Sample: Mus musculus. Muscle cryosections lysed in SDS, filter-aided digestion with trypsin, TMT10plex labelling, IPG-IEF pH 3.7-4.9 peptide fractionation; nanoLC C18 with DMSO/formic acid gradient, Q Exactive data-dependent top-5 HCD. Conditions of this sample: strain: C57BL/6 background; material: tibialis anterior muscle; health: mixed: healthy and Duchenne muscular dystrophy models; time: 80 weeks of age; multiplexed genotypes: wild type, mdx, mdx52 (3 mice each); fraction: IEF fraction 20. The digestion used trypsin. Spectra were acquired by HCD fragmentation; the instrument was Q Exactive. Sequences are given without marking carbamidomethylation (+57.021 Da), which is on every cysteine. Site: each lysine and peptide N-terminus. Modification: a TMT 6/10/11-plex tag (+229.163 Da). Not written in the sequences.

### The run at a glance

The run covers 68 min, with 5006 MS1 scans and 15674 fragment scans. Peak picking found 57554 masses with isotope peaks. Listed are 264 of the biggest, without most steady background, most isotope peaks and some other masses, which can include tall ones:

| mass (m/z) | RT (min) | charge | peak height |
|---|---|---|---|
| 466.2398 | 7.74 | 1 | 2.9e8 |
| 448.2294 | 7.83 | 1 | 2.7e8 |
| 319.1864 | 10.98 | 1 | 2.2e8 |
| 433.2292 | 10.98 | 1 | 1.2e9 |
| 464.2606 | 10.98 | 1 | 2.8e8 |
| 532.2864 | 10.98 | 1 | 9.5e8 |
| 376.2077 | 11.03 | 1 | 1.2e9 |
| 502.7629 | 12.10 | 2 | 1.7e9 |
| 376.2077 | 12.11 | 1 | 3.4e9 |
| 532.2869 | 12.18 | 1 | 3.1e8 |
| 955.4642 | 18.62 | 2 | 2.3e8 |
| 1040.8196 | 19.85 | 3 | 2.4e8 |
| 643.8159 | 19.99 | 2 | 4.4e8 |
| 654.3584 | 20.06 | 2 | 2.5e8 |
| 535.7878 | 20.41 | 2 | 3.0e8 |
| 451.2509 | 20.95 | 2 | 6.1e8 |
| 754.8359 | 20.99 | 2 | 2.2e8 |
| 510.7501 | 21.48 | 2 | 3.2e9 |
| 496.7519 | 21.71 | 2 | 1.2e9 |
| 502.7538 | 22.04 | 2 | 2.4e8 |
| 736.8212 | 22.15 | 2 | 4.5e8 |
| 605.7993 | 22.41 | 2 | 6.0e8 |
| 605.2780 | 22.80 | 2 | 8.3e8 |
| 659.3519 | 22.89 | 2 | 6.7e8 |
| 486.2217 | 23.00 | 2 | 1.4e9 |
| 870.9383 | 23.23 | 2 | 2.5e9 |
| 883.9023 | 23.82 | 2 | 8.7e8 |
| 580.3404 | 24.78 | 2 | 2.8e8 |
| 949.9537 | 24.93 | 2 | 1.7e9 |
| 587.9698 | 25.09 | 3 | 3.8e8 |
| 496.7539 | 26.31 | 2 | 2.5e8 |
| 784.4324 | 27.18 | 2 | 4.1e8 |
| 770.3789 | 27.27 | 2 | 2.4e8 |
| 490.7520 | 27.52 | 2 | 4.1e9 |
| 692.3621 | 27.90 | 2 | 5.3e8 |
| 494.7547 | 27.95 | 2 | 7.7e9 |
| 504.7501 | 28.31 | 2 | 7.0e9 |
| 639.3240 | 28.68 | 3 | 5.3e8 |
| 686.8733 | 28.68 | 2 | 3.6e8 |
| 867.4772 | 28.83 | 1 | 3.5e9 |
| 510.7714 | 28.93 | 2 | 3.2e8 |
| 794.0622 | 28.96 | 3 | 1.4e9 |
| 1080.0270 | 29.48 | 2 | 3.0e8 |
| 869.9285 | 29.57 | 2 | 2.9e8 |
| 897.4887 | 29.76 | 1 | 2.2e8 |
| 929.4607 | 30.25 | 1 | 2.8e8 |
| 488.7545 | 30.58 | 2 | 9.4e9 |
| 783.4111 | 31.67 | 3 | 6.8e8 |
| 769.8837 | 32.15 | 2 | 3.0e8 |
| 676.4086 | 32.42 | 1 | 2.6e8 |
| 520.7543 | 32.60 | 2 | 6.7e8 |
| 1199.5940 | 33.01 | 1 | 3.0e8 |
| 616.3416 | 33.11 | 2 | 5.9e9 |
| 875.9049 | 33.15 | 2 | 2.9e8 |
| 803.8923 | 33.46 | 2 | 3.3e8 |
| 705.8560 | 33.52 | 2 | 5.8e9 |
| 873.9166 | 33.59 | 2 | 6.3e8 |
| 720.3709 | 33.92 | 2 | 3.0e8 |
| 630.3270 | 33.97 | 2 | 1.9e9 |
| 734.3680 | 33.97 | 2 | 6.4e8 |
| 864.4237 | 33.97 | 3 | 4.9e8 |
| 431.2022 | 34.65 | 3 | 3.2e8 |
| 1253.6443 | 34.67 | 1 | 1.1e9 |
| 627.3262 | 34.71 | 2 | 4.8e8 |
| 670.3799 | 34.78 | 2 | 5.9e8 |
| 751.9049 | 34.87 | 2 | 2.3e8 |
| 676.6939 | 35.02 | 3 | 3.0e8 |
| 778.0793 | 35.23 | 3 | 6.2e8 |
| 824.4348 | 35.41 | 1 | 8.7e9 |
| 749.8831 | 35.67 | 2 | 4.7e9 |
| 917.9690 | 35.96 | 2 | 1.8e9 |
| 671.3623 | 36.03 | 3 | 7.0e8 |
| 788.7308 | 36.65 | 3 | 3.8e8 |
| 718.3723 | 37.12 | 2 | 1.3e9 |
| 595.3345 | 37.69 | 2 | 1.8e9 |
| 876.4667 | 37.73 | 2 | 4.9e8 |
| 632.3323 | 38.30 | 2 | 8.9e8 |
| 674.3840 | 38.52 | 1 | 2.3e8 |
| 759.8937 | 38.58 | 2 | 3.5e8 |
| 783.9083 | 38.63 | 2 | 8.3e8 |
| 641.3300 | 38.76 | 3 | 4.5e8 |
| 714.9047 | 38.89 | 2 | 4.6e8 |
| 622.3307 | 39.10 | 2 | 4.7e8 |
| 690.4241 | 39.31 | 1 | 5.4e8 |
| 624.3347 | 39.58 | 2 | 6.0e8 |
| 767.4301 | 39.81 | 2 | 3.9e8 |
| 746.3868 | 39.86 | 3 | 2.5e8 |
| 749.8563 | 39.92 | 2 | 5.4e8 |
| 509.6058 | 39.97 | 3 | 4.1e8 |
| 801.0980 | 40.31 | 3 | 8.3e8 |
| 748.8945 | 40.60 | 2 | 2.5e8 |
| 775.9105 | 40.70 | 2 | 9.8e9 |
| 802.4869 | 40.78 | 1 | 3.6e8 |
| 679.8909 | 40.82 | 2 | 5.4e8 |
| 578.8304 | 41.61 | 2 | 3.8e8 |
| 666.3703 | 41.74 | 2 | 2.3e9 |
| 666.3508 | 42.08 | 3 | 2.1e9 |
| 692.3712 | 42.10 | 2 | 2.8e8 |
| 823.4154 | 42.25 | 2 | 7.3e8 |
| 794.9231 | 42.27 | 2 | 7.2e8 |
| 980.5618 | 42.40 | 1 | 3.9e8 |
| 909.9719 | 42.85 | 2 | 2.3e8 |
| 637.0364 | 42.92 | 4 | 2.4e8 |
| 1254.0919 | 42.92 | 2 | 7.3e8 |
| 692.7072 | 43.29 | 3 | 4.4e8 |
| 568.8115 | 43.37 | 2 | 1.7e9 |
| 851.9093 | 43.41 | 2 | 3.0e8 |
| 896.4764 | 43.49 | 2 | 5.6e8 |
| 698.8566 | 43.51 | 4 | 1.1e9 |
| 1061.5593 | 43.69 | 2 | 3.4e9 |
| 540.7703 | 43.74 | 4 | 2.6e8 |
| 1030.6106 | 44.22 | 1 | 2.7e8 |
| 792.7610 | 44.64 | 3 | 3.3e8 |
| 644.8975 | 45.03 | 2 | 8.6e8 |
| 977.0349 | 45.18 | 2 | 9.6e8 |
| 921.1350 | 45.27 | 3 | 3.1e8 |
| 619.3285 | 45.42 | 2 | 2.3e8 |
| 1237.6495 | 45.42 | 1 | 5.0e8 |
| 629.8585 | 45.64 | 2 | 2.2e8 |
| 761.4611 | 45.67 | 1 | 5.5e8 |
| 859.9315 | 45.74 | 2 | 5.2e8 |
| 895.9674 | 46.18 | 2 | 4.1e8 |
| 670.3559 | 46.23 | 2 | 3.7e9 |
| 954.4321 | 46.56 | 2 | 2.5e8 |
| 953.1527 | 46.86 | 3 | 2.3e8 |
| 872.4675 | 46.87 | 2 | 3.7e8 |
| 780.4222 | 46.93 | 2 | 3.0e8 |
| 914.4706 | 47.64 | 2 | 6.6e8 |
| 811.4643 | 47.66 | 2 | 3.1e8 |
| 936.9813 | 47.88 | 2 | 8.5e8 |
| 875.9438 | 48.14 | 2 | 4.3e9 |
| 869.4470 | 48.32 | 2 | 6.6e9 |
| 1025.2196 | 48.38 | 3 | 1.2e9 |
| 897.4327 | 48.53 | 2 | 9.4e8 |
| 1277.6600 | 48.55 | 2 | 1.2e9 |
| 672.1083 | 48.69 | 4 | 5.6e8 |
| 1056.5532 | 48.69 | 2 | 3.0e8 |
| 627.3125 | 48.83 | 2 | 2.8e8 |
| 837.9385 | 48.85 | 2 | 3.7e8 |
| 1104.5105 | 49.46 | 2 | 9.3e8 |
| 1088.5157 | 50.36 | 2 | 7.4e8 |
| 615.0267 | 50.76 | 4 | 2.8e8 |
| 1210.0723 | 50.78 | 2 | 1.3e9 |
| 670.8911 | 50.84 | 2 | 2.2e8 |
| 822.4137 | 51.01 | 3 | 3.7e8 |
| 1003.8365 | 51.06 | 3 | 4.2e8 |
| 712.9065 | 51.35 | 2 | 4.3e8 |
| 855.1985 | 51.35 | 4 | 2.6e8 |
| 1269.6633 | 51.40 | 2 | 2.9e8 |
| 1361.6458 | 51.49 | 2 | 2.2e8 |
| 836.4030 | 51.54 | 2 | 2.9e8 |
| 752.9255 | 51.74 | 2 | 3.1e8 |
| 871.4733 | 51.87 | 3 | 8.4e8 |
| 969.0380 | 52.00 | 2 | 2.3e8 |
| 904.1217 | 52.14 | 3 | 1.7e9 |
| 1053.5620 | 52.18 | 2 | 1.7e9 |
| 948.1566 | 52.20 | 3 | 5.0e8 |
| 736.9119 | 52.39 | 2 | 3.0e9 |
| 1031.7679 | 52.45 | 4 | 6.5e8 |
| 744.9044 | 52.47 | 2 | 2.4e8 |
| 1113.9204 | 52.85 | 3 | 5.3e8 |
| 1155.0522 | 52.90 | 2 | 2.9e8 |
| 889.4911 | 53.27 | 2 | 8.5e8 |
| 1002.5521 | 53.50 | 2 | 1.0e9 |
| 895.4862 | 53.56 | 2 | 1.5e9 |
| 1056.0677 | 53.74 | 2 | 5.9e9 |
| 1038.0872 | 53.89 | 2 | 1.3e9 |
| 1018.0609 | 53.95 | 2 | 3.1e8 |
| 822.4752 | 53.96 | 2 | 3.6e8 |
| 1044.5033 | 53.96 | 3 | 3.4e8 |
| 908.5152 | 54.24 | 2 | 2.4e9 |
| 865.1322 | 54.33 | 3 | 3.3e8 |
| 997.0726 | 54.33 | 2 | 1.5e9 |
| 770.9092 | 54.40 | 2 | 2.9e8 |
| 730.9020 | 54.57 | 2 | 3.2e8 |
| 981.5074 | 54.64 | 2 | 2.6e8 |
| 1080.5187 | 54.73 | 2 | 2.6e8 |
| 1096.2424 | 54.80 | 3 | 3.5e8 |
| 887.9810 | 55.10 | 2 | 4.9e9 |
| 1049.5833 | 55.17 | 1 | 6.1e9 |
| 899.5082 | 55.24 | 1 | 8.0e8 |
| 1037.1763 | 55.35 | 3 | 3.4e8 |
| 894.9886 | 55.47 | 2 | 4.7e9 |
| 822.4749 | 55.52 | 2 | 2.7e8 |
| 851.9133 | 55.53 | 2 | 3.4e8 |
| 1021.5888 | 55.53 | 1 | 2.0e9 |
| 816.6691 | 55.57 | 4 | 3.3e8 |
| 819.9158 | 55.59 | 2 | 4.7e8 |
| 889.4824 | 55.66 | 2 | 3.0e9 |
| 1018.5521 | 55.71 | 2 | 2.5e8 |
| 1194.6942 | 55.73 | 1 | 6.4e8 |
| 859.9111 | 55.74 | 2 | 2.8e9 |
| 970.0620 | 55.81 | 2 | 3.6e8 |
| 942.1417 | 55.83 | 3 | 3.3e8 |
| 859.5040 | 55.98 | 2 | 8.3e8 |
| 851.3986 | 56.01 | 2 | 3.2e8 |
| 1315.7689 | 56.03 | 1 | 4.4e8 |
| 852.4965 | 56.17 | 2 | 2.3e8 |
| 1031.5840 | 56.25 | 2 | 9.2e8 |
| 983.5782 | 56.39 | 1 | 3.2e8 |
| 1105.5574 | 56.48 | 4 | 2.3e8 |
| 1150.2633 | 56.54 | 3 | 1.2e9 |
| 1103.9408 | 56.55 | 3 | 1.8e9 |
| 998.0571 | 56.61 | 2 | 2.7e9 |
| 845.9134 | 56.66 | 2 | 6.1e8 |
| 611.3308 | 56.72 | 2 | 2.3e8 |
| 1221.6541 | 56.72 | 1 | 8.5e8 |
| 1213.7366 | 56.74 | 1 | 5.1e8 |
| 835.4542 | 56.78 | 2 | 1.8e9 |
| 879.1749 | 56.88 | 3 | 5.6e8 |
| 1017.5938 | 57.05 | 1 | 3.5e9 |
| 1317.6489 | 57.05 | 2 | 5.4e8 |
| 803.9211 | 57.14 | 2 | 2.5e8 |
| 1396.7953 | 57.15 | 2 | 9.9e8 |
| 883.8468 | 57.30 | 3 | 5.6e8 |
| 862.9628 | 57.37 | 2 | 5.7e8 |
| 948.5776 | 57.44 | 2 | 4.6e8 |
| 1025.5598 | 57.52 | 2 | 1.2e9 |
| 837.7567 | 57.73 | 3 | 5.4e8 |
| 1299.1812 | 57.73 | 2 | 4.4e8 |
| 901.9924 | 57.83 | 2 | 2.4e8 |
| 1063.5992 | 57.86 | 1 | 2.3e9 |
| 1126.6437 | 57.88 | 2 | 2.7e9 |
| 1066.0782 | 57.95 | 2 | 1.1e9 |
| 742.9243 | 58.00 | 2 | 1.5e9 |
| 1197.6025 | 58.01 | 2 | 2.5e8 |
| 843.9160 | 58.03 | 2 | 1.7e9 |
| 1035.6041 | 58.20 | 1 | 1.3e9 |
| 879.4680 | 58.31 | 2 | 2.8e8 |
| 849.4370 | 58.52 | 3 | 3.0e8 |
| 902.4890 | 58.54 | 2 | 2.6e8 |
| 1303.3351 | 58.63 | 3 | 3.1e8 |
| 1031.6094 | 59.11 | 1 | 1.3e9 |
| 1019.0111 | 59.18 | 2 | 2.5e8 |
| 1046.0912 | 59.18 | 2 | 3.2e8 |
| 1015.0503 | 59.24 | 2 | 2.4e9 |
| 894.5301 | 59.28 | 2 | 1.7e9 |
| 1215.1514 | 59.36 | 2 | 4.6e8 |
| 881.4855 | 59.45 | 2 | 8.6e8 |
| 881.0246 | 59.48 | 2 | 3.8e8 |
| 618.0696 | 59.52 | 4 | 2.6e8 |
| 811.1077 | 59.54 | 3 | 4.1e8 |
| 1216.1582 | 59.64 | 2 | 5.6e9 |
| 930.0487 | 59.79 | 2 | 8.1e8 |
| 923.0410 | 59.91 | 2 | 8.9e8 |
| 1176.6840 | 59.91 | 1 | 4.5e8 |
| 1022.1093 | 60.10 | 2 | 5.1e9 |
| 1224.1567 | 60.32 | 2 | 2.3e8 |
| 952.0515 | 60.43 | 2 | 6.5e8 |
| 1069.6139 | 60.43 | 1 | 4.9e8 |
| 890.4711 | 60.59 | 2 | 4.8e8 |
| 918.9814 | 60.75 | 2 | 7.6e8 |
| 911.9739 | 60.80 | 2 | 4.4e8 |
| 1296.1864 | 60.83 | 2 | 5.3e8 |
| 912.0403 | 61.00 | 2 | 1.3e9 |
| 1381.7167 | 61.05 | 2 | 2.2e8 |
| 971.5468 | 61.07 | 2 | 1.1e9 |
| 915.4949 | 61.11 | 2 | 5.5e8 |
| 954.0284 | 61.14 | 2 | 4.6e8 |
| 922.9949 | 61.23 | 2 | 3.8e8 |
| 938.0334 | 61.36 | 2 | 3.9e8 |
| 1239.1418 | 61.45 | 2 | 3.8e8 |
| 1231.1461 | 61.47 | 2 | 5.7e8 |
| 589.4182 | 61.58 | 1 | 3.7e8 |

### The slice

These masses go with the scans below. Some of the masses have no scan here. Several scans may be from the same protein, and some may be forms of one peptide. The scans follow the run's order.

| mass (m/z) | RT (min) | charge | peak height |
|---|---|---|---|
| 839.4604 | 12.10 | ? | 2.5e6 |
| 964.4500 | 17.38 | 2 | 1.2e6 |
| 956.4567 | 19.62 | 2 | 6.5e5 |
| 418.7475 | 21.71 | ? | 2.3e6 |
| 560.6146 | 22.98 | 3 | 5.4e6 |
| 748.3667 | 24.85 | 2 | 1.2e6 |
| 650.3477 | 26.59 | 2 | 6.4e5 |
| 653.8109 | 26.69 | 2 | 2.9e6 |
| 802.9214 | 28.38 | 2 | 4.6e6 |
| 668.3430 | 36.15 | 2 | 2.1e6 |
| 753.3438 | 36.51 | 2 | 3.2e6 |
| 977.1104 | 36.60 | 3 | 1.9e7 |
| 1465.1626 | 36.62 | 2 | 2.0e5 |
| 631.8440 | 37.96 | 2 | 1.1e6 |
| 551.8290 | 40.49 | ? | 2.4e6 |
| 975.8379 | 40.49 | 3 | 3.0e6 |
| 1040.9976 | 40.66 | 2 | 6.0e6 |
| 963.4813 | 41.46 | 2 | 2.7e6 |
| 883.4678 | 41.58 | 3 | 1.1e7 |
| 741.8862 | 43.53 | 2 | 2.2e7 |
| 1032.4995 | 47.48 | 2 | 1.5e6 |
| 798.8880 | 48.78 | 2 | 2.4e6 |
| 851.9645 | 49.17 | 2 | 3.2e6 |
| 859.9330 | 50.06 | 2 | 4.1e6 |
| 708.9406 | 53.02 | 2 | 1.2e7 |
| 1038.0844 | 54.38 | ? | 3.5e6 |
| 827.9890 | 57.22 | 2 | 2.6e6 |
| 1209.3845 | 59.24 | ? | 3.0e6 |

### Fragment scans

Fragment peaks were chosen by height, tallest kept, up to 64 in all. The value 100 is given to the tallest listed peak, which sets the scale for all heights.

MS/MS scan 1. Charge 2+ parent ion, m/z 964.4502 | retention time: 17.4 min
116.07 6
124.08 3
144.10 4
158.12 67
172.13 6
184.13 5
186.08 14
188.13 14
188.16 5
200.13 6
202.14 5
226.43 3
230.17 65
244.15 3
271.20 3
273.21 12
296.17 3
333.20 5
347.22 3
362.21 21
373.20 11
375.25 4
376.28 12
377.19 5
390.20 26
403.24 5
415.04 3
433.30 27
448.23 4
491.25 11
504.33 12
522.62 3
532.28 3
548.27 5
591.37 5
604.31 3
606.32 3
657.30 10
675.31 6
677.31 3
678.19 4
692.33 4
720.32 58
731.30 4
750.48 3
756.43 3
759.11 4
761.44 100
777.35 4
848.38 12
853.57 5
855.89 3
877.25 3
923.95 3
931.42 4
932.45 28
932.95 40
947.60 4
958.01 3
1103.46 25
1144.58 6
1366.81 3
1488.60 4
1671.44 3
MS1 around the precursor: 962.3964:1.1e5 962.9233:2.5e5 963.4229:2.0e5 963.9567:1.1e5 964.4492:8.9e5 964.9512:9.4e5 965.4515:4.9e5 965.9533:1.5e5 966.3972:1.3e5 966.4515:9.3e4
Potential peptides:
* CTGGDGAM(ox)GDP(ox)GSAGK, probability 0.75
Annotation: 376.28 [y1]; 433.30 [y2]; 504.33 [y3]; 591.37 [y4]; 761.44 [y6]; 390.20 [b1]; 491.25 [b2]; 548.27 [b3]; 720.32 [b5]; 777.35 [b6]; 848.38 [b7]; 1144.58 [y11-64]; 931.42 [b8-64]; 1103.46 [b10-64]; 362.21 [a1]; 932.45 [prec-64(2+)]; 230.17 [intact tag]; 932.95 [prec-64(2+)+i]

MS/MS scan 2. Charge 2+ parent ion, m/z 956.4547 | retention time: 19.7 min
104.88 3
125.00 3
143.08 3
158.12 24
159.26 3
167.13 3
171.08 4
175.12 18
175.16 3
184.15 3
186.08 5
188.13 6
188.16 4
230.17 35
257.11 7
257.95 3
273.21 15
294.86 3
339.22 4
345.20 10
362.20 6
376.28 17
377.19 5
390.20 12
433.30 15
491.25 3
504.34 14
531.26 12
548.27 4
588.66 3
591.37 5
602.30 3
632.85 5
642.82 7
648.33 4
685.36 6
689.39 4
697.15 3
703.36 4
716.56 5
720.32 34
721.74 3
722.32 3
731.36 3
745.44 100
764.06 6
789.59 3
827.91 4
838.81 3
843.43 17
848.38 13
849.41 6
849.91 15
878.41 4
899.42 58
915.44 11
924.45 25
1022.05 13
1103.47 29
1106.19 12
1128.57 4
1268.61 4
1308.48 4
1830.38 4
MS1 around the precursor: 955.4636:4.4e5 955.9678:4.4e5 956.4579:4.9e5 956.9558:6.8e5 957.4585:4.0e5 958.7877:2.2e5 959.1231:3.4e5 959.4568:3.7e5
Potential peptides:
* CTGGDGAM(ox)GDPGSAGK, probability 0.99
Annotation: 376.28 [y1]; 433.30 [y2]; 504.34 [y3]; 591.37 [y4]; 745.44 [y6]; 390.20 [b1]; 491.25 [b2]; 548.27 [b3]; 720.32 [b5]; 848.38 [b7]; 1103.47 [b10-64]; 362.20 [a1]; 924.45 [prec-64(2+)]; 230.17 [intact tag]

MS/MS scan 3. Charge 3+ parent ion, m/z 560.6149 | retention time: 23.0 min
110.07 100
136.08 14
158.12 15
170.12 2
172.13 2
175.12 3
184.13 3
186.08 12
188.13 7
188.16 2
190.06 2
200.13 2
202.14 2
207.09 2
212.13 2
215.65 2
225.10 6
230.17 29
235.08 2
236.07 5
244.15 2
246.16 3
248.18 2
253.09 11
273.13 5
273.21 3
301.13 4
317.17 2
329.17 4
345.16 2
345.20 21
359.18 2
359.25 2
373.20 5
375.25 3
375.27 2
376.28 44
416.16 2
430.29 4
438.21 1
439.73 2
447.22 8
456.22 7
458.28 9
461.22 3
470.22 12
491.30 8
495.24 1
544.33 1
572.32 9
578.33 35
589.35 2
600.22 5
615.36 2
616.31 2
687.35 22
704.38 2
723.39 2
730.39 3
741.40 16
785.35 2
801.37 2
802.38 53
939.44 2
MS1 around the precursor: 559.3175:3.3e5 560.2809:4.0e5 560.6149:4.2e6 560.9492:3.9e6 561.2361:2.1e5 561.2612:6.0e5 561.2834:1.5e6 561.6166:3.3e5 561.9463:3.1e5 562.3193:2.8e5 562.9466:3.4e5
Potential peptides:
* DINDDHYSDK, probability 0.99
Annotation: 376.28 [y1]; 491.30 [y2]; 246.16 [y2(2+)]; 578.33 [y3]; 741.40 [y4]; 439.73 [y5(2+)]; 345.20 [b1]; 458.28 [b2]; 572.32 [b3]; 687.35 [b4]; 802.38 [b5]; 939.44 [b6]; 470.22 [b6(2+)]; 359.25 [y1-17]; 723.39 [y4-18]; 785.35 [b5-17]; 461.22 [b6-18(2+)]; 430.29 [a2]; 544.33 [a3]; 225.10 [int DH-28]; 253.09 [int DH]; 273.13 [int HY-28]; 301.13 [int HY]; 416.16 [int DHY]; 110.07 [Imm-H]; 136.08 [Imm-Y]; 230.17 [intact tag]

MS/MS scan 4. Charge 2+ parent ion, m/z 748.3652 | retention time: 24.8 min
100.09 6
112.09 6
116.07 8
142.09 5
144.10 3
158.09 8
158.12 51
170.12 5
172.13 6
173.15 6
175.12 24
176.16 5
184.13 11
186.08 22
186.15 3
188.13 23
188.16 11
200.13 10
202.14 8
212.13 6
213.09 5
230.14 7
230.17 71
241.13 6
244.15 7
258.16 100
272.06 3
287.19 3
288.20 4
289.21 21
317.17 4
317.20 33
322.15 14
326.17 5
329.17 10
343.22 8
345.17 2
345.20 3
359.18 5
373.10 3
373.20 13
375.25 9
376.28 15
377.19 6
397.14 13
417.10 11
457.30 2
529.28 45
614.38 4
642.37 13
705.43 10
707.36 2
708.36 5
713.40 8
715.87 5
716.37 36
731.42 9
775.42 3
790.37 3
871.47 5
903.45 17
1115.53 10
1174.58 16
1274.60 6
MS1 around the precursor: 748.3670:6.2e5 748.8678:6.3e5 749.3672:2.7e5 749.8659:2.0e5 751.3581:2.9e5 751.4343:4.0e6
Potential peptides:
* SPDIASASTDM(ox)R, probability 0.99
Annotation: 175.12 [y1]; 322.15 [y2]; 317.20 [b1]; 529.28 [b3]; 642.37 [b4]; 713.40 [b5]; 871.47 [b7]; 1174.58 [b10]; 158.09 [y1-17]; 258.16 [y2-64]; 790.37 [y8-64]; 903.45 [y9-64]; 1115.53 [y11-64]; 289.21 [a1]; 614.38 [a4]; 716.37 [prec-64(2+)]; 326.17 [int PDI]; 112.09 [Imm-R-17]; 230.17 [intact tag]

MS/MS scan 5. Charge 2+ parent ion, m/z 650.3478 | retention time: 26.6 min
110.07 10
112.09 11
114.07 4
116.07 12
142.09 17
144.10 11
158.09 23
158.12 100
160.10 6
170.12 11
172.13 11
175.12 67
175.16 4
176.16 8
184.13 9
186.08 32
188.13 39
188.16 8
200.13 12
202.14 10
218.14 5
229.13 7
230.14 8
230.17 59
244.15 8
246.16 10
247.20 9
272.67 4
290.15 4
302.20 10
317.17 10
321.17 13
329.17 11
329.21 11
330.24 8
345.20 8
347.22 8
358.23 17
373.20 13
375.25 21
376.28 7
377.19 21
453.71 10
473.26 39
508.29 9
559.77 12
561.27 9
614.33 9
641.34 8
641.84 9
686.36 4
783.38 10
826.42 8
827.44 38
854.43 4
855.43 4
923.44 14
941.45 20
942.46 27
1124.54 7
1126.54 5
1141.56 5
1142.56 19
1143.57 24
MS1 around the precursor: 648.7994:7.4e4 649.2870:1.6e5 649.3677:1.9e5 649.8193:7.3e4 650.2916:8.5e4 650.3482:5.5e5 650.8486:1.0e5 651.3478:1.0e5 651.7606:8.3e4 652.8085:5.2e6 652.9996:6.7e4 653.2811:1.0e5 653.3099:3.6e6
Potential peptides:
* QDVD(-h2o)NASLAR, probability 0.85
Annotation: 175.12 [y1]; 246.16 [y2]; 827.44 [y8]; 942.46 [y9]; 358.23 [b1]; 473.26 [b2]; 783.38 [b5]; 854.43 [b6]; 941.45 [b7]; 158.09 [y1-17]; 229.13 [y2-17]; 614.33 [y6-17]; 923.44 [b7-18]; 330.24 [a1]; 826.42 [a6]; 641.34 [prec-18(2+)]; 641.84 [prec-17(2+)]; 112.09 [Imm-R-17]; 230.17 [intact tag]; 855.43 [b6+i]

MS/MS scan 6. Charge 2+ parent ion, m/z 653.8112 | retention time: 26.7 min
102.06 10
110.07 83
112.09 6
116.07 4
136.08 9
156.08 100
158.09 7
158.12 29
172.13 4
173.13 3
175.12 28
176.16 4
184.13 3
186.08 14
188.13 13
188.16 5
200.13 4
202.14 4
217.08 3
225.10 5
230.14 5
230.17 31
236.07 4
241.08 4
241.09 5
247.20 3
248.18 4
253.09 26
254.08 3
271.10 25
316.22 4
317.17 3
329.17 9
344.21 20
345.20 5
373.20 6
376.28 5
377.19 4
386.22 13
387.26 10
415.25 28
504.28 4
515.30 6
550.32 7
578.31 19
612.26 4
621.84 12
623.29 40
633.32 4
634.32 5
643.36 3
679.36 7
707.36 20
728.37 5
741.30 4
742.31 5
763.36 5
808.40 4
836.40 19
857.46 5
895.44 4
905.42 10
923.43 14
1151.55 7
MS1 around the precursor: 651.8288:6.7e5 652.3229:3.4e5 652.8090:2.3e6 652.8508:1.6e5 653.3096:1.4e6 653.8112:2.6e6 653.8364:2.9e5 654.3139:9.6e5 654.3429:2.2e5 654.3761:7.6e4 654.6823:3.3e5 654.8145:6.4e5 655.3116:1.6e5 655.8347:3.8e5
Potential peptides:
* NAYEESLDH, probability 0.99
Annotation: 156.08 [y1]; 271.10 [y2]; 344.21 [b1]; 415.25 [b2]; 578.31 [b3]; 707.36 [b4]; 836.40 [b5]; 923.43 [b6]; 1151.55 [b8]; 253.09 [y2-18]; 905.42 [b6-18]; 316.22 [a1]; 387.26 [a2]; 550.32 [a3]; 679.36 [a4]; 808.40 [a5]; 895.44 [a6]; 217.08 [int ES]; 102.06 [Imm-E]; 110.07 [Imm-H]; 136.08 [Imm-Y]; 230.17 [intact tag]

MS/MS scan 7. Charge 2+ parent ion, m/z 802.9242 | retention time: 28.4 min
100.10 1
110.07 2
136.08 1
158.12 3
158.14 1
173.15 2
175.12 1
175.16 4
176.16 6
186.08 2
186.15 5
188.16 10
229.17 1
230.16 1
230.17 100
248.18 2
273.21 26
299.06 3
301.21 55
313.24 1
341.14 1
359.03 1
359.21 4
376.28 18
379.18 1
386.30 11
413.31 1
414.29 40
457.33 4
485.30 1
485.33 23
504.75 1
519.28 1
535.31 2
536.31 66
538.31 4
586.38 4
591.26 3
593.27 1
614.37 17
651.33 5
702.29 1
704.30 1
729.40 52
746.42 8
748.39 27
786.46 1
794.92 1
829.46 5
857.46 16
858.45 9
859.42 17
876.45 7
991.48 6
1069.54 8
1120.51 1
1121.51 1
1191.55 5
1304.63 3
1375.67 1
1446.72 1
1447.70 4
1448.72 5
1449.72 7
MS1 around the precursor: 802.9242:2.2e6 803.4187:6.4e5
Potential peptides:
* ALAEDQPDCK, probability 0.99
Annotation: 376.28 [y1]; 536.31 [y2]; 651.33 [y3]; 748.39 [y4]; 876.45 [y5]; 991.48 [y6]; 1120.51 [y7]; 1191.55 [y8]; 1304.63 [y9]; 301.21 [b1]; 414.29 [b2]; 485.33 [b3]; 614.37 [b4]; 729.40 [b5]; 857.46 [b6]; 1069.54 [b8]; 519.28 [y2-17]; 859.42 [y5-17]; 273.21 [a1]; 386.30 [a2]; 457.33 [a3]; 586.38 [a4]; 829.46 [a6]; 341.14 [int DQP]; 230.17 [intact tag]; 1121.51 [y7+i]

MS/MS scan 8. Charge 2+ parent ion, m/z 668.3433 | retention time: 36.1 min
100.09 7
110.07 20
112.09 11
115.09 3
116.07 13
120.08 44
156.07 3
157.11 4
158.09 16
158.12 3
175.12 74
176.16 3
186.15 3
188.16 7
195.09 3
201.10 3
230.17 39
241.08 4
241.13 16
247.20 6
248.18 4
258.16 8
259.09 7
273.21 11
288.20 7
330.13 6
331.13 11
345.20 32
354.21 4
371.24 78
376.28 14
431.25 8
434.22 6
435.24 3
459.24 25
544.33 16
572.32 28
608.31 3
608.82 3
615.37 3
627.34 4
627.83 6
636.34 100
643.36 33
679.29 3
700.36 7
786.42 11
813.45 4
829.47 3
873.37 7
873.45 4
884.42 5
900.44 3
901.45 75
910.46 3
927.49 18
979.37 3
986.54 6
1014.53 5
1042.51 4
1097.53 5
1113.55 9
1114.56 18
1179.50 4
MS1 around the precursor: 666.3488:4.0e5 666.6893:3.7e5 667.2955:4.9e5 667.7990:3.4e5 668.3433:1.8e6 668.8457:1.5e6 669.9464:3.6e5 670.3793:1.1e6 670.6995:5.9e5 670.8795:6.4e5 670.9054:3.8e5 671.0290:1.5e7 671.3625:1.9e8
Potential peptides:
* DNLAE(me)DIM(ox)R, probability 0.90
Annotation: 175.12 [y1]; 435.24 [y3]; 345.20 [b1]; 459.24 [b2]; 572.32 [b3]; 643.36 [b4]; 786.42 [b5]; 901.45 [b6]; 1014.53 [b7]; 157.11 [y1-18]; 158.09 [y1-17]; 258.16 [y2-64]; 371.24 [y3-64]; 700.36 [y6-64]; 813.45 [y7-64]; 927.49 [y8-64]; 884.42 [b6-17]; 431.25 [a2]; 544.33 [a3]; 615.37 [a4]; 873.45 [a6]; 986.54 [a7]; 636.34 [prec-64(2+)]; 330.13 [int AE(me)D]; 112.09 [Imm-R-17]; 230.17 [intact tag]

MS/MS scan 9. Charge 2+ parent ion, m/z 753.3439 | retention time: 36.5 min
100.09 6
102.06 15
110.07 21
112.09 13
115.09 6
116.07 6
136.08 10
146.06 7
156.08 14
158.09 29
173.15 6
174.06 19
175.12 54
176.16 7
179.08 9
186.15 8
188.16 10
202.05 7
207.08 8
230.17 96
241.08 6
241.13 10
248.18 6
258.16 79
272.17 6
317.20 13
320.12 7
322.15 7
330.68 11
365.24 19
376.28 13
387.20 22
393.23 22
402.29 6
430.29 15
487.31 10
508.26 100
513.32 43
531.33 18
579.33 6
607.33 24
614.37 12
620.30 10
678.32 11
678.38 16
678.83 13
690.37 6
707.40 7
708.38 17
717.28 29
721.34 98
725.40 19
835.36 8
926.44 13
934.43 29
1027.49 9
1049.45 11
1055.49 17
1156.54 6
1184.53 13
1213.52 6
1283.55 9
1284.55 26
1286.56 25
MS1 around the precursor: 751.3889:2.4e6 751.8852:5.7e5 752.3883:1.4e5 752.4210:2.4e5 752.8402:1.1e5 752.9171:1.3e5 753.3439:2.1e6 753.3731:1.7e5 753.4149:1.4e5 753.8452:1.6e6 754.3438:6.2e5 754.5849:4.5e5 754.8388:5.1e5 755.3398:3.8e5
Potential peptides:
* YDVTW(diox)EEM(ox)R, probability 0.90
Annotation: 175.12 [y1]; 322.15 [y2]; 393.23 [b1]; 508.26 [b2]; 607.33 [b3]; 708.38 [b4]; 926.44 [b5]; 1055.49 [b6]; 1184.53 [b7]; 158.09 [y1-17]; 258.16 [y2-64]; 387.20 [y3-64]; 835.36 [y6-64]; 934.43 [y7-64]; 1049.45 [y8-64]; 690.37 [b4-18]; 365.24 [a1]; 579.33 [a3]; 1027.49 [a6]; 1156.54 [a7]; 721.34 [prec-64(2+)]; 102.06 [Imm-E]; 112.09 [Imm-R-17]; 136.08 [Imm-Y]; 230.17 [intact tag]

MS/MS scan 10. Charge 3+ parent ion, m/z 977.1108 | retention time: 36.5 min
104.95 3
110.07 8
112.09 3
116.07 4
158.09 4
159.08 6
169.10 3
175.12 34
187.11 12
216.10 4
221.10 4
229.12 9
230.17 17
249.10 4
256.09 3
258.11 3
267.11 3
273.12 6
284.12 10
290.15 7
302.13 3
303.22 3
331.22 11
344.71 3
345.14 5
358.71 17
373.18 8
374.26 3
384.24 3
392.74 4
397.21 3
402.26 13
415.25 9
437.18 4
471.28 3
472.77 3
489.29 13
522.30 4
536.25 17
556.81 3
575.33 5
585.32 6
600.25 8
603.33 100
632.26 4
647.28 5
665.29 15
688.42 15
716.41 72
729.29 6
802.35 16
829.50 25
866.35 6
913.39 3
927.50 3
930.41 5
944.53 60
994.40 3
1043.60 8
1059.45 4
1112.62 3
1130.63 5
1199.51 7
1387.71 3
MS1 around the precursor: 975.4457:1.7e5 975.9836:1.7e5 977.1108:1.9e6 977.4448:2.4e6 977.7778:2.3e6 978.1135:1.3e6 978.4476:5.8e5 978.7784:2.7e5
Potential peptides:
* TASNIIDVSAADSQGM(ox)EQHEYM(ox)DR, probability 0.99
Annotation: 175.12 [y1]; 290.15 [y2]; 437.18 [y3]; 600.25 [y4]; 729.29 [y5]; 866.35 [y6]; 994.40 [y7]; 331.22 [b1]; 402.26 [b2]; 489.29 [b3]; 603.33 [b4]; 716.41 [b5]; 829.50 [b6]; 944.53 [b7]; 1043.60 [b8]; 1130.63 [b9]; 158.09 [y1-17]; 273.12 [y2-17]; 373.18 [y3-64]; 536.25 [y4-64]; 665.29 [y5-64]; 802.35 [y6-64]; 930.41 [y7-64]; 1059.45 [y8-64]; 384.24 [b2-18]; 471.28 [b3-18]; 585.32 [b4-18]; 927.50 [b7-17]; 1112.62 [b9-18]; 303.22 [a1]; 374.26 [a2]; 575.33 [a4]; 688.42 [a5]; 159.08 [int AS]; 169.10 [int VS-18]; 187.11 [int VS]; 216.10 [int SQ]; 229.12 [int ID]; 249.10 [int HE-18]; 258.11 [int EQ]; 267.11 [int HE]; 284.12 [int DVS-18]; 302.13 [int DVS]; 345.14 [int SAAD]; 110.07 [Imm-H]; 112.09 [Imm-R-17]; 230.17 [intact tag]

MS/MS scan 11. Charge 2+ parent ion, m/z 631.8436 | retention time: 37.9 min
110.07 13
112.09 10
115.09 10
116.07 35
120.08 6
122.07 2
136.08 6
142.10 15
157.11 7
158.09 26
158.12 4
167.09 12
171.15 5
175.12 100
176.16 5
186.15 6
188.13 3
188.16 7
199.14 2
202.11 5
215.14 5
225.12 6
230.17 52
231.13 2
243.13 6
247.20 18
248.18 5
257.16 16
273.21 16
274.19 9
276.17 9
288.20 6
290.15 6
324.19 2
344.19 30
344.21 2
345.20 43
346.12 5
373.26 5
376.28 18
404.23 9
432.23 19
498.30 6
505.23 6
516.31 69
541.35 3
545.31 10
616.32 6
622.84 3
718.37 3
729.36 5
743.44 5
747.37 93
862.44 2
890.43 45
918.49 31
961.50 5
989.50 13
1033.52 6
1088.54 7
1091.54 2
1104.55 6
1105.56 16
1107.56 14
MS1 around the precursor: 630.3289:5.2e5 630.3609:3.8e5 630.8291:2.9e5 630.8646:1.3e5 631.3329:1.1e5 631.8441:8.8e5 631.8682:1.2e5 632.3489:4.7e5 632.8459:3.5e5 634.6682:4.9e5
Potential peptides:
* DSLSDE(me)VVR, probability 0.90
Annotation: 175.12 [y1]; 274.19 [y2]; 373.26 [y3]; 516.31 [y4]; 718.37 [y6]; 918.49 [y8]; 345.20 [b1]; 432.23 [b2]; 545.31 [b3]; 747.37 [b5]; 890.43 [b6]; 989.50 [b7]; 157.11 [y1-18]; 158.09 [y1-17]; 257.16 [y2-17]; 498.30 [y4-18]; 729.36 [b5-18]; 404.23 [a2]; 862.44 [a6]; 961.50 [a7]; 622.84 [prec-18(2+)]; 171.15 [int VV-28]; 199.14 [int VV]; 215.14 [int E(me)V-28]; 225.12 [int E(me)V-18]; 243.13 [int E(me)V]; 346.12 [int SDE(me)]; 112.09 [Imm-R-17]; 230.17 [intact tag]

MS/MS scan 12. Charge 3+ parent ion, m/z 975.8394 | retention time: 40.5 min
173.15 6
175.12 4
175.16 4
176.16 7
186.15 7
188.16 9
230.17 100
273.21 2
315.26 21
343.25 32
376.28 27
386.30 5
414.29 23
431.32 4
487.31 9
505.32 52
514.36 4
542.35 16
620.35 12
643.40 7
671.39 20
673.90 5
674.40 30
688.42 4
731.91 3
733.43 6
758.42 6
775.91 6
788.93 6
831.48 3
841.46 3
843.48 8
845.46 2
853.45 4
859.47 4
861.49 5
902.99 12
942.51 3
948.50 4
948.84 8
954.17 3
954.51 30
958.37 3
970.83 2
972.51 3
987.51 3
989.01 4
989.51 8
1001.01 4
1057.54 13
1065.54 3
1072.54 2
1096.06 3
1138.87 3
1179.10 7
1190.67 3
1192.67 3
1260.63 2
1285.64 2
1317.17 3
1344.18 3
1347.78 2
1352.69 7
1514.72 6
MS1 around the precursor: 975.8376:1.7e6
Potential peptides:
* LAQESTM(ox)DVENDKQ(deam)QLDEK, probability 0.85
* LAQESTM(ox)DVEN(deam)DKQQLDEK, probability 0.15
Annotation (best match): 376.28 [y1]; 505.32 [y2]; 620.35 [y3]; 733.43 [y4]; 861.49 [y5]; 1347.78 [y7]; 674.40 [y7(2+)]; 731.91 [y8(2+)]; 788.93 [y9(2+)]; 853.45 [y10(2+)]; 902.99 [y11(2+)]; 343.25 [b1]; 414.29 [b2]; 542.35 [b3]; 671.39 [b4]; 758.42 [b5]; 859.47 [b6]; 487.31 [y2-18]; 843.48 [y5-18]; 972.51 [y6-18]; 841.46 [b6-18]; 942.51 [b7-64]; 1057.54 [b8-64]; 1285.64 [b10-64]; 1514.72 [b12-64]; 315.26 [a1]; 386.30 [a2]; 514.36 [a3]; 643.40 [a4]; 831.48 [a6]; 954.51 [prec-64(3+)]; 230.17 [intact tag]

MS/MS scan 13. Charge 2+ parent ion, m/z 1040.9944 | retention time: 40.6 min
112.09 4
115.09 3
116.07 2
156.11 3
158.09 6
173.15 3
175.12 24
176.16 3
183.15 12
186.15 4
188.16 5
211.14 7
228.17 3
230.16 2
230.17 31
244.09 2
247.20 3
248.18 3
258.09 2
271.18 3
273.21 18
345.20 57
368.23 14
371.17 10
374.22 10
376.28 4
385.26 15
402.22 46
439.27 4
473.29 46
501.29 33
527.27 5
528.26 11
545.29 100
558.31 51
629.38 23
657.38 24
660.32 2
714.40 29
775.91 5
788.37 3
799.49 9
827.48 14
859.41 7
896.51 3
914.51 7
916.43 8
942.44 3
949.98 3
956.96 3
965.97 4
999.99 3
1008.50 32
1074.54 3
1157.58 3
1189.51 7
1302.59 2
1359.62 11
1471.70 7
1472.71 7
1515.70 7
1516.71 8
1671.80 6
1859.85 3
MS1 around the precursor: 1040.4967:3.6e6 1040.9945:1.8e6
Potential peptides:
* DGVGVGISCM(ox)AQDCPLR with an M+1 precursor, probability 0.99
Annotation: 175.12 [y1]; 385.26 [y3]; 545.29 [y4]; 660.32 [y5]; 788.37 [y6]; 859.41 [y7]; 345.20 [b1]; 402.22 [b2]; 501.29 [b3]; 558.31 [b4]; 657.38 [b5]; 714.40 [b6]; 827.48 [b7]; 914.51 [b8]; 1074.54 [b9]; 158.09 [y1-17]; 271.18 [y2-17]; 368.23 [y3-17]; 527.27 [y4-18]; 528.26 [y4-17]; 942.44 [y8-64]; 1189.51 [y10-64]; 1302.59 [y11-64]; 1359.62 [y12-64]; 1515.70 [y14-64]; 1671.80 [y16-64]; 896.51 [b8-18]; 1157.58 [b10-64]; 1471.70 [b13-64]; 374.22 [a2]; 473.29 [a3]; 629.38 [a5]; 799.49 [a7]; 1008.50 [prec-64(2+)]; 183.15 [int PL-28]; 211.14 [int PL]; 244.09 [int QD]; 258.09 [int CP]; 371.17 [int CPL]; 112.09 [Imm-R-17]; 230.17 [intact tag]; 1472.71 [b13-64+i]; 1516.71 [y14-64+i]

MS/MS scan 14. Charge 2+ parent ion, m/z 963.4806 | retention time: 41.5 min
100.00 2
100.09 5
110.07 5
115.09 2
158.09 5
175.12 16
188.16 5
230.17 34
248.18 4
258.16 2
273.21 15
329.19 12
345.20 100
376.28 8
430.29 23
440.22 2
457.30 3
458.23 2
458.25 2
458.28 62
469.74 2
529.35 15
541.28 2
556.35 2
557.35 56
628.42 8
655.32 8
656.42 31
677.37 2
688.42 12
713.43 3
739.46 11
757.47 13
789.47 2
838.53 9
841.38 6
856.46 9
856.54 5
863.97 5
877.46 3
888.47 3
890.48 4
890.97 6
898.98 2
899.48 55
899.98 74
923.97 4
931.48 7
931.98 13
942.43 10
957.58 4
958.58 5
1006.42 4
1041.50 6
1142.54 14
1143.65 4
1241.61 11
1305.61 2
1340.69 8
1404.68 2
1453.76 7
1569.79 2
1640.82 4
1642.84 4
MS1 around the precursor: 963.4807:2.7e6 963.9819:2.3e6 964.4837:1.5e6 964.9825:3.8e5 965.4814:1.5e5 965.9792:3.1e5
Potential peptides:
* DIVVTVTGENM(ox)EAM(ox)R, probability 0.99
Annotation: 175.12 [y1]; 345.20 [b1]; 458.28 [b2]; 557.35 [b3]; 656.42 [b4]; 757.47 [b5]; 856.54 [b6]; 957.58 [b7]; 1143.65 [b9]; 158.09 [y1-17]; 258.16 [y2-64]; 329.19 [y3-64]; 458.23 [y4-64]; 1006.42 [y9-64]; 1305.61 [y12-64]; 1404.68 [y13-64]; 739.46 [b5-18]; 838.53 [b6-18]; 430.29 [a2]; 529.35 [a3]; 628.42 [a4]; 931.48 [prec-64(2+)]; 230.17 [intact tag]; 931.98 [prec-64(2+)+i]; 958.58 [b7+i]

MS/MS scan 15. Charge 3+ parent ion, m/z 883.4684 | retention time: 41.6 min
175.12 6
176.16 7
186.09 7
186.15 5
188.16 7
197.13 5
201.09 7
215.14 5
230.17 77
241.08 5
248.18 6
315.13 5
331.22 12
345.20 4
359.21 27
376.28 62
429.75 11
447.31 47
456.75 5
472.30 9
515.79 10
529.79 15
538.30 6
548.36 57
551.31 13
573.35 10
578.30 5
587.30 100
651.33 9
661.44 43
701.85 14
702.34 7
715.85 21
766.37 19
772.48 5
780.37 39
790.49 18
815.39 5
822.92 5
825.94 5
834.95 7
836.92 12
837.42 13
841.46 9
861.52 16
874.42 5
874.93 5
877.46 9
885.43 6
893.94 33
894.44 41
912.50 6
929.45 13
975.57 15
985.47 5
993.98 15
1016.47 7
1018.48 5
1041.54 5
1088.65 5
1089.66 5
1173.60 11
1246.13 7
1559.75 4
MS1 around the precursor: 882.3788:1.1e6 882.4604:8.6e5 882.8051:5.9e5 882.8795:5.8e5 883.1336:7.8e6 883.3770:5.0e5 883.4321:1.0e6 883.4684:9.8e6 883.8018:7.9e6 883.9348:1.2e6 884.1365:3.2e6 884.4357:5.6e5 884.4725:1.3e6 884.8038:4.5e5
Potential peptides:
* ELTERAEDEEEINAELTAK, probability 0.90
Annotation: 376.28 [y1]; 447.31 [y2]; 548.36 [y3]; 661.44 [y4]; 790.49 [y5]; 861.52 [y6]; 975.57 [y7]; 1088.65 [y8]; 359.21 [b1]; 472.30 [b2]; 573.35 [b3]; 429.75 [b5(2+)]; 529.79 [b7(2+)]; 1173.60 [b8]; 587.30 [b8(2+)]; 772.48 [y5-18]; 841.46 [b5-17]; 912.50 [b6-17]; 456.75 [b6-17(2+)]; 1041.54 [b7-17]; 578.30 [b8-18(2+)]; 885.43 [b13-18(2+)]; 985.47 [b15-18(2+)]; 331.22 [a1]; 877.46 [prec-18(3+)]; 186.09 [int NA]; 197.13 [int LT-18]; 201.09 [int AE]; 215.14 [int LT]; 315.13 [int NAE]; 230.17 [intact tag]; 1089.66 [y8+i]

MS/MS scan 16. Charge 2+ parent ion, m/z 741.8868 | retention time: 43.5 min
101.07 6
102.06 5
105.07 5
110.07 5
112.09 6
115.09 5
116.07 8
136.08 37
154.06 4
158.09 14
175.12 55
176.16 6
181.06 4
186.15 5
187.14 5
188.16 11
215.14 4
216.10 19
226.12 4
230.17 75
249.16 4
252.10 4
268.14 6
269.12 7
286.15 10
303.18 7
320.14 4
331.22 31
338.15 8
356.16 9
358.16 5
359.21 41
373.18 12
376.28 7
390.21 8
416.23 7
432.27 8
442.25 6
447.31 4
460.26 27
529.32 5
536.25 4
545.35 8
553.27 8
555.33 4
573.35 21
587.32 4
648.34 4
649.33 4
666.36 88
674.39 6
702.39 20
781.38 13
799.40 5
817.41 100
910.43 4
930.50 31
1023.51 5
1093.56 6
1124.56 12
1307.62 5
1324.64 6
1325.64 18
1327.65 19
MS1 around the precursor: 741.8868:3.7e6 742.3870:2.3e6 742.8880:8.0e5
Potential peptides:
* ETLEDLYSQR, probability 0.99
Annotation: 175.12 [y1]; 303.18 [y2]; 390.21 [y3]; 553.27 [y4]; 666.36 [y5]; 781.38 [y6]; 910.43 [y7]; 1023.51 [y8]; 1124.56 [y9]; 359.21 [b1]; 460.26 [b2]; 573.35 [b3]; 702.39 [b4]; 817.41 [b5]; 930.50 [b6]; 1093.56 [b7]; 158.09 [y1-17]; 286.15 [y2-17]; 373.18 [y3-17]; 536.25 [y4-17]; 648.34 [y5-18]; 649.33 [y5-17]; 442.25 [b2-18]; 555.33 [b3-18]; 799.40 [b5-18]; 331.22 [a1]; 432.27 [a2]; 545.35 [a3]; 674.39 [a4]; 187.14 [int TL-28]; 215.14 [int TL]; 216.10 [int SQ]; 358.16 [int LED]; 101.07 [Imm-Q]; 102.06 [Imm-E]; 112.09 [Imm-R-17]; 136.08 [Imm-Y]; 230.17 [intact tag]

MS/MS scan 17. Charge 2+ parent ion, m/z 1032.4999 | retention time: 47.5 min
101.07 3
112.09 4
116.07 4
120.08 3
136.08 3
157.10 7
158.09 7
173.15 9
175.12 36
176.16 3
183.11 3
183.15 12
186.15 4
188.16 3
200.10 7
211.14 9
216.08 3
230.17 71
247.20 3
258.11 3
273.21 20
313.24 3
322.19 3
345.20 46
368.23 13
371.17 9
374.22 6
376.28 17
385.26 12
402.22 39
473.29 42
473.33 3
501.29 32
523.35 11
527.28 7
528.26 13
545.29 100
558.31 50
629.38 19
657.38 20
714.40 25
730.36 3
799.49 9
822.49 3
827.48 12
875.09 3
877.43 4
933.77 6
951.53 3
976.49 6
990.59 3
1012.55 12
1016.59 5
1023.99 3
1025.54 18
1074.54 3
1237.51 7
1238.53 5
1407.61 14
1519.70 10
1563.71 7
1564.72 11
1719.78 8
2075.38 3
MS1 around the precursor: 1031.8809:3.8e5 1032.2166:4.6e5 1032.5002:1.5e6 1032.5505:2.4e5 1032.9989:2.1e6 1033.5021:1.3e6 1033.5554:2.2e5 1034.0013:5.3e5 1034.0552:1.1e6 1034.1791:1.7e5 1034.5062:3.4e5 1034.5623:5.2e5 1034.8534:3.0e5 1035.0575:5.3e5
Potential peptides:
* DGVGVGISCMAQDCPLR, probability 0.99
Annotation: 175.12 [y1]; 385.26 [y3]; 545.29 [y4]; 1237.51 [y10]; 1407.61 [y12]; 1563.71 [y14]; 1719.78 [y16]; 345.20 [b1]; 402.22 [b2]; 501.29 [b3]; 558.31 [b4]; 657.38 [b5]; 714.40 [b6]; 827.48 [b7]; 1074.54 [b9]; 1519.70 [b13]; 158.09 [y1-17]; 368.23 [y3-17]; 527.28 [y4-18]; 528.26 [y4-17]; 374.22 [a2]; 473.29 [a3]; 629.38 [a5]; 799.49 [a7]; 1023.99 [prec-17(2+)]; 157.10 [int GV]; 183.15 [int PL-28]; 200.10 [int AQ]; 211.14 [int PL]; 371.17 [int CPL]; 101.07 [Imm-Q]; 112.09 [Imm-R-17]; 230.17 [intact tag]; 1564.72 [y14+i]

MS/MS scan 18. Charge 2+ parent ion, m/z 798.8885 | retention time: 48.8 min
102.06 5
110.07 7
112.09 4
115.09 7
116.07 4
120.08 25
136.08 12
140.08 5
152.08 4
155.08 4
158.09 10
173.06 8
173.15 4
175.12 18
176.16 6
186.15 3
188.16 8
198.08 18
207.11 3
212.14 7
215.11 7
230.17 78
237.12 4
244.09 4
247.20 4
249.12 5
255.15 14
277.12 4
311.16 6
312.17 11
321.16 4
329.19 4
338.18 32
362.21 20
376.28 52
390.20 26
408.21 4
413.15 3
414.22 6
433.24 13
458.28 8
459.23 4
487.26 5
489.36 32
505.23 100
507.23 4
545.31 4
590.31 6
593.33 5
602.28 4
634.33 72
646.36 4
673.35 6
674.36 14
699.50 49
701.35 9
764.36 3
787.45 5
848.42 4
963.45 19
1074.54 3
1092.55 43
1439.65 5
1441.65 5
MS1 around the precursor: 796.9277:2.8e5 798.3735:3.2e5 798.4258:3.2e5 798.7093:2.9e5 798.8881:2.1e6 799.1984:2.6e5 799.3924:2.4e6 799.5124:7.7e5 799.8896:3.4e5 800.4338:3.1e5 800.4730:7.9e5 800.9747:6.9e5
Potential peptides:
* CDPVFDFGTGPR, probability 0.99
Annotation: 175.12 [y1]; 329.19 [y3]; 487.26 [y5]; 634.33 [y6]; 1092.55 [y10]; 390.20 [b1]; 505.23 [b2]; 602.28 [b3]; 701.35 [b4]; 848.42 [b5]; 963.45 [b6]; 158.09 [y1-17]; 255.15 [y2-17]; 312.17 [y3-17]; 1074.54 [y10-18]; 362.21 [a1]; 673.35 [a4]; 155.08 [int GP]; 459.23 [int DPVF]; 112.09 [Imm-R-17]; 120.08 [Imm-F]; 230.17 [intact tag]

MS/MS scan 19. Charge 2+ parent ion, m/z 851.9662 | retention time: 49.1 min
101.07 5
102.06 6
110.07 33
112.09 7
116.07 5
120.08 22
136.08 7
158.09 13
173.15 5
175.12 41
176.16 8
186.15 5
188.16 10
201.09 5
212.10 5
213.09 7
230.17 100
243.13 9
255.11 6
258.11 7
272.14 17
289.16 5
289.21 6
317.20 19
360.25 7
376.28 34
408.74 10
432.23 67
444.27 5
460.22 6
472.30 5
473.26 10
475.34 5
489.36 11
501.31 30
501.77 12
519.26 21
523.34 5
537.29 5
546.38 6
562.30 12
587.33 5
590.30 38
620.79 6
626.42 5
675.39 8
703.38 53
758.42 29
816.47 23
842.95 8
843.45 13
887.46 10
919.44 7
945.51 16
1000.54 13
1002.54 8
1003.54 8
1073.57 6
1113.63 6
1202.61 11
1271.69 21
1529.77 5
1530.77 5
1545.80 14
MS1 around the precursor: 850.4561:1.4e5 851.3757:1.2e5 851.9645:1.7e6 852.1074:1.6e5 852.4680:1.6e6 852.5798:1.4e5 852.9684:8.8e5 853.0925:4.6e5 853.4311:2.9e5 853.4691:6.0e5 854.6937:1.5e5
Potential peptides:
* SDSALLEGAELVNR, probability 0.99
Annotation: 175.12 [y1]; 289.16 [y2]; 501.31 [y4]; 758.42 [y7]; 887.46 [y8]; 1000.54 [y9]; 1113.63 [y10]; 1271.69 [y12]; 317.20 [b1]; 432.23 [b2]; 519.26 [b3]; 590.30 [b4]; 703.38 [b5]; 816.47 [b6]; 945.51 [b7]; 1002.54 [b8]; 1073.57 [b9]; 1202.61 [b10]; 158.09 [y1-17]; 272.14 [y2-17]; 289.21 [a1]; 562.30 [a4]; 675.39 [a5]; 842.95 [prec-18(2+)]; 843.45 [prec-17(2+)]; 201.09 [int AE]; 243.13 [int LE]; 258.11 [int EGA]; 102.06 [Imm-E]; 112.09 [Imm-R-17]; 230.17 [intact tag]; 1003.54 [b8+i]

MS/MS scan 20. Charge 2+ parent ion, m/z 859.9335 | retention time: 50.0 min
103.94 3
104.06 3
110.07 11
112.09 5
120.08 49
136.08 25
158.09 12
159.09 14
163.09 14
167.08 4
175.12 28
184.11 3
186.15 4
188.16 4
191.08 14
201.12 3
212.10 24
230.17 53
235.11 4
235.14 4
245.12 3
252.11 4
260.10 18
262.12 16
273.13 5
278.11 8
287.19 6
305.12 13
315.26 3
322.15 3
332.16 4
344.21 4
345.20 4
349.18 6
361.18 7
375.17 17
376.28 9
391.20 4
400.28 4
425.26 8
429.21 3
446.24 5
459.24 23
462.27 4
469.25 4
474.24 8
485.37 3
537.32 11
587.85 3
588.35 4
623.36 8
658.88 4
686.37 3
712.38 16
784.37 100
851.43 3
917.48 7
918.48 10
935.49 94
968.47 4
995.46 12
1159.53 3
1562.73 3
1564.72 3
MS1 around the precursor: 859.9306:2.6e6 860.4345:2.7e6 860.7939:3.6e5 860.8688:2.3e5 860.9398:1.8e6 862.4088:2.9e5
Potential peptides:
* GGDD(-h2o)LDPNYVLSSR, probability 0.45
* GGDDLD(-h2o)PNYVLSSR, probability 0.45
Annotation (best match): 175.12 [y1]; 349.18 [y3]; 462.27 [y4]; 935.49 [y8]; 287.19 [b1]; 344.21 [b2]; 459.24 [b3]; 784.37 [b6]; 995.46 [b8]; 158.09 [y1-17]; 245.12 [y2-17]; 332.16 [y3-17]; 917.48 [y8-18]; 851.43 [prec-17(2+)]; 184.11 [int PN-28]; 201.12 [int LS]; 212.10 [int PN]; 278.11 [int NY]; 375.17 [int PNY]; 474.24 [int PNYV]; 112.09 [Imm-R-17]; 136.08 [Imm-Y]; 230.17 [intact tag]

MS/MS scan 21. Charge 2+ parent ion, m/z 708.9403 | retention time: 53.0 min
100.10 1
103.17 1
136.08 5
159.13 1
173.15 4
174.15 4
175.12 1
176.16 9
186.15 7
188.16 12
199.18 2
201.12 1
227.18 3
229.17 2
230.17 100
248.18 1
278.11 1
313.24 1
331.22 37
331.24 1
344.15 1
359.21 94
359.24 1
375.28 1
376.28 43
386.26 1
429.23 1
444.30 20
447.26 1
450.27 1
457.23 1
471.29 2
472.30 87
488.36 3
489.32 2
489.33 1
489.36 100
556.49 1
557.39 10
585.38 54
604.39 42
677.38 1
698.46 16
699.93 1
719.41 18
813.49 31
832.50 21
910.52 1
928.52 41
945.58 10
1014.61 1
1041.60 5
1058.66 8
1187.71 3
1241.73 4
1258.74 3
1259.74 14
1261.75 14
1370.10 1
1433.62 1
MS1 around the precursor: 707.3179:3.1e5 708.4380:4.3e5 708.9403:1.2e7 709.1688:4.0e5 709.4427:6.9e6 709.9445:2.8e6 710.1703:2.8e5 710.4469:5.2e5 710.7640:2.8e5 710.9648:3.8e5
Potential peptides:
* ELILDDLK, probability 0.99
Annotation: 376.28 [y1]; 489.36 [y2]; 604.39 [y3]; 719.41 [y4]; 832.50 [y5]; 945.58 [y6]; 1058.66 [y7]; 359.21 [b1]; 472.30 [b2]; 585.38 [b3]; 698.46 [b4]; 813.49 [b5]; 928.52 [b6]; 1041.60 [b7]; 331.22 [a1]; 444.30 [a2]; 557.39 [a3]; 699.93 [prec-18(2+)]; 199.18 [int LI-28]; 227.18 [int LI]; 344.15 [int LDD]; 457.23 [int ILDD]; 230.17 [intact tag]

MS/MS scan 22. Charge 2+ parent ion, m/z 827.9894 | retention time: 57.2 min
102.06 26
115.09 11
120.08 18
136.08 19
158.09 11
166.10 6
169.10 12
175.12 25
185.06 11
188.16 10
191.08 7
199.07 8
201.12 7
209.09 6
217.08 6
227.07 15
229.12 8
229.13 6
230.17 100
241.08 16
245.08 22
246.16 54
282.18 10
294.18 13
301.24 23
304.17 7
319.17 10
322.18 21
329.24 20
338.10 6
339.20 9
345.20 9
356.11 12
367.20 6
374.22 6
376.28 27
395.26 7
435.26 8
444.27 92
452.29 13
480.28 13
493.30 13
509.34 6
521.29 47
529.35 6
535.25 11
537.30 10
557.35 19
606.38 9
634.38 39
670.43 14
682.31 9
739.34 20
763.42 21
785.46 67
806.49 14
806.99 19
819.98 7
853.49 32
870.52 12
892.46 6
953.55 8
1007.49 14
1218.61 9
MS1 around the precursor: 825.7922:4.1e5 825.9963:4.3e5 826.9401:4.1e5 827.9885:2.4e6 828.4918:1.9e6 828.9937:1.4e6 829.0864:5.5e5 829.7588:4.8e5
Potential peptides:
* VDILDPALLRSGR with an M+1 precursor, probability 0.90
Annotation: 175.12 [y1]; 319.17 [y3]; 329.24 [b1]; 444.27 [b2]; 557.35 [b3]; 670.43 [b4]; 785.46 [b5]; 953.55 [b7]; 158.09 [y1-17]; 301.24 [a1]; 529.35 [a3]; 282.18 [int PAL]; 395.26 [int PALL]; 230.17 [intact tag]

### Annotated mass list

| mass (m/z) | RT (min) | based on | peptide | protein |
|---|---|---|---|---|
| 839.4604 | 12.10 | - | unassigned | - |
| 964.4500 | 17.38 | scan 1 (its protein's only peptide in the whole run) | CTGGDGAM(ox)GDP(ox)GSAGK (uncertain) | Col6a6, if the peptide is right (rests on one peptide) |
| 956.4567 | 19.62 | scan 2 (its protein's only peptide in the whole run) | CTGGDGAM(ox)GDPGSAGK | Col6a6 (rests on one peptide) |
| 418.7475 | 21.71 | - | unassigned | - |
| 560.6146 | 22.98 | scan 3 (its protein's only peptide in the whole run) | DINDDHYSDK | Prorp (rests on one peptide) |
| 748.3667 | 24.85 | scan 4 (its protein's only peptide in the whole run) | SPDIASASTDM(ox)R | Cobll1 (rests on one peptide) |
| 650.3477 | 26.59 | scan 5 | QDVD(-h2o)NASLAR | Vim |
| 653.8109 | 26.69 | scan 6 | NAYEESLDH | Myh1 (or a close relative) |
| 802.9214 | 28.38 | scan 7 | ALAEDQPDCK | Crppa |
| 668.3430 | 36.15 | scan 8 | DNLAE(me)DIM(ox)R | Vim |
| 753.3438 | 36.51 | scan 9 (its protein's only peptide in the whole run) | YDVTW(diox)EEM(ox)R | Emc2 (rests on one peptide) |
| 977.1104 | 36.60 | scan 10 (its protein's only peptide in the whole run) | TASNIIDVSAADSQGM(ox)EQHEYM(ox)DR | Lamtor1 (rests on one peptide) |
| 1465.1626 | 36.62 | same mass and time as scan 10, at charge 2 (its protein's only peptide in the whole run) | TASNIIDVSAADSQGM(ox)EQHEYM(ox)DR | Lamtor1 (rests on one peptide) |
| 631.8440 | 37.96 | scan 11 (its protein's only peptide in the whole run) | DSLSDE(me)VVR | Hsdl2 (rests on one peptide) |
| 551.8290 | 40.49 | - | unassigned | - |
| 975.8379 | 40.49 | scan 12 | LAQESTM(ox)DVENDKQ(deam)QLDEK (site uncertain) | Myh1 |
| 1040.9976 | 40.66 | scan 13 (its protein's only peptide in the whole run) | DGVGVGISCM(ox)AQDCPLR with an M+1 precursor | Arih2 (rests on one peptide) |
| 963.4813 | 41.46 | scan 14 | DIVVTVTGENM(ox)EAM(ox)R | Crppa |
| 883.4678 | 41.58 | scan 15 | ELTERAEDEEEINAELTAK | Myh4 |
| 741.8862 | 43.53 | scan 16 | ETLEDLYSQR | Xirp2 |
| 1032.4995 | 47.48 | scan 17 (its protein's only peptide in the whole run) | DGVGVGISCMAQDCPLR | Arih2 (rests on one peptide) |
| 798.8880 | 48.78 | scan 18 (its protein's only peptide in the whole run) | CDPVFDFGTGPR | Eif2a (rests on one peptide) |
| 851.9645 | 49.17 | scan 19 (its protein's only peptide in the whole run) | SDSALLEGAELVNR | Htt (rests on one peptide) |
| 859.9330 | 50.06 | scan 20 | GGDD(-h2o)LDPNYVLSSR (site uncertain) | Ckm (or a close relative) |
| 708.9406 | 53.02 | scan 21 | ELILDDLK | Xirp2 |
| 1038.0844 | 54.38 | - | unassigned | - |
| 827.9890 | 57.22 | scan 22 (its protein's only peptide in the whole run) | VDILDPALLRSGR with an M+1 precursor | Psmc3 (rests on one peptide) |
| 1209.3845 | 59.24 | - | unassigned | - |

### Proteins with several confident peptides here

- Scans 5 and 8: 2 peptides of Vimentin (Vim, P20152). These scans cover residues 176-184 and 208-217 of its 466 residues.
- Scans 6 and 12: 2 peptides of Myosin-1 (Myh1, Q5SX40). These scans cover residues 1068-1086 and 1493-1501 of its 1942 residues. 1 of the peptides could also come from a close relative.
- Scans 7 and 14: 2 peptides of D-ribitol-5-phosphate cytidylyltransferase (Crppa, Q5RJG7). These scans cover residues 90-104 and 134-143 of its 447 residues.
- Scans 16 and 21: 2 peptides of Xin actin-binding repeat-containing protein 2 (Xirp2, Q4U4S6). These scans cover residues 1325-1334 and 1688-1695 of its 3784 residues.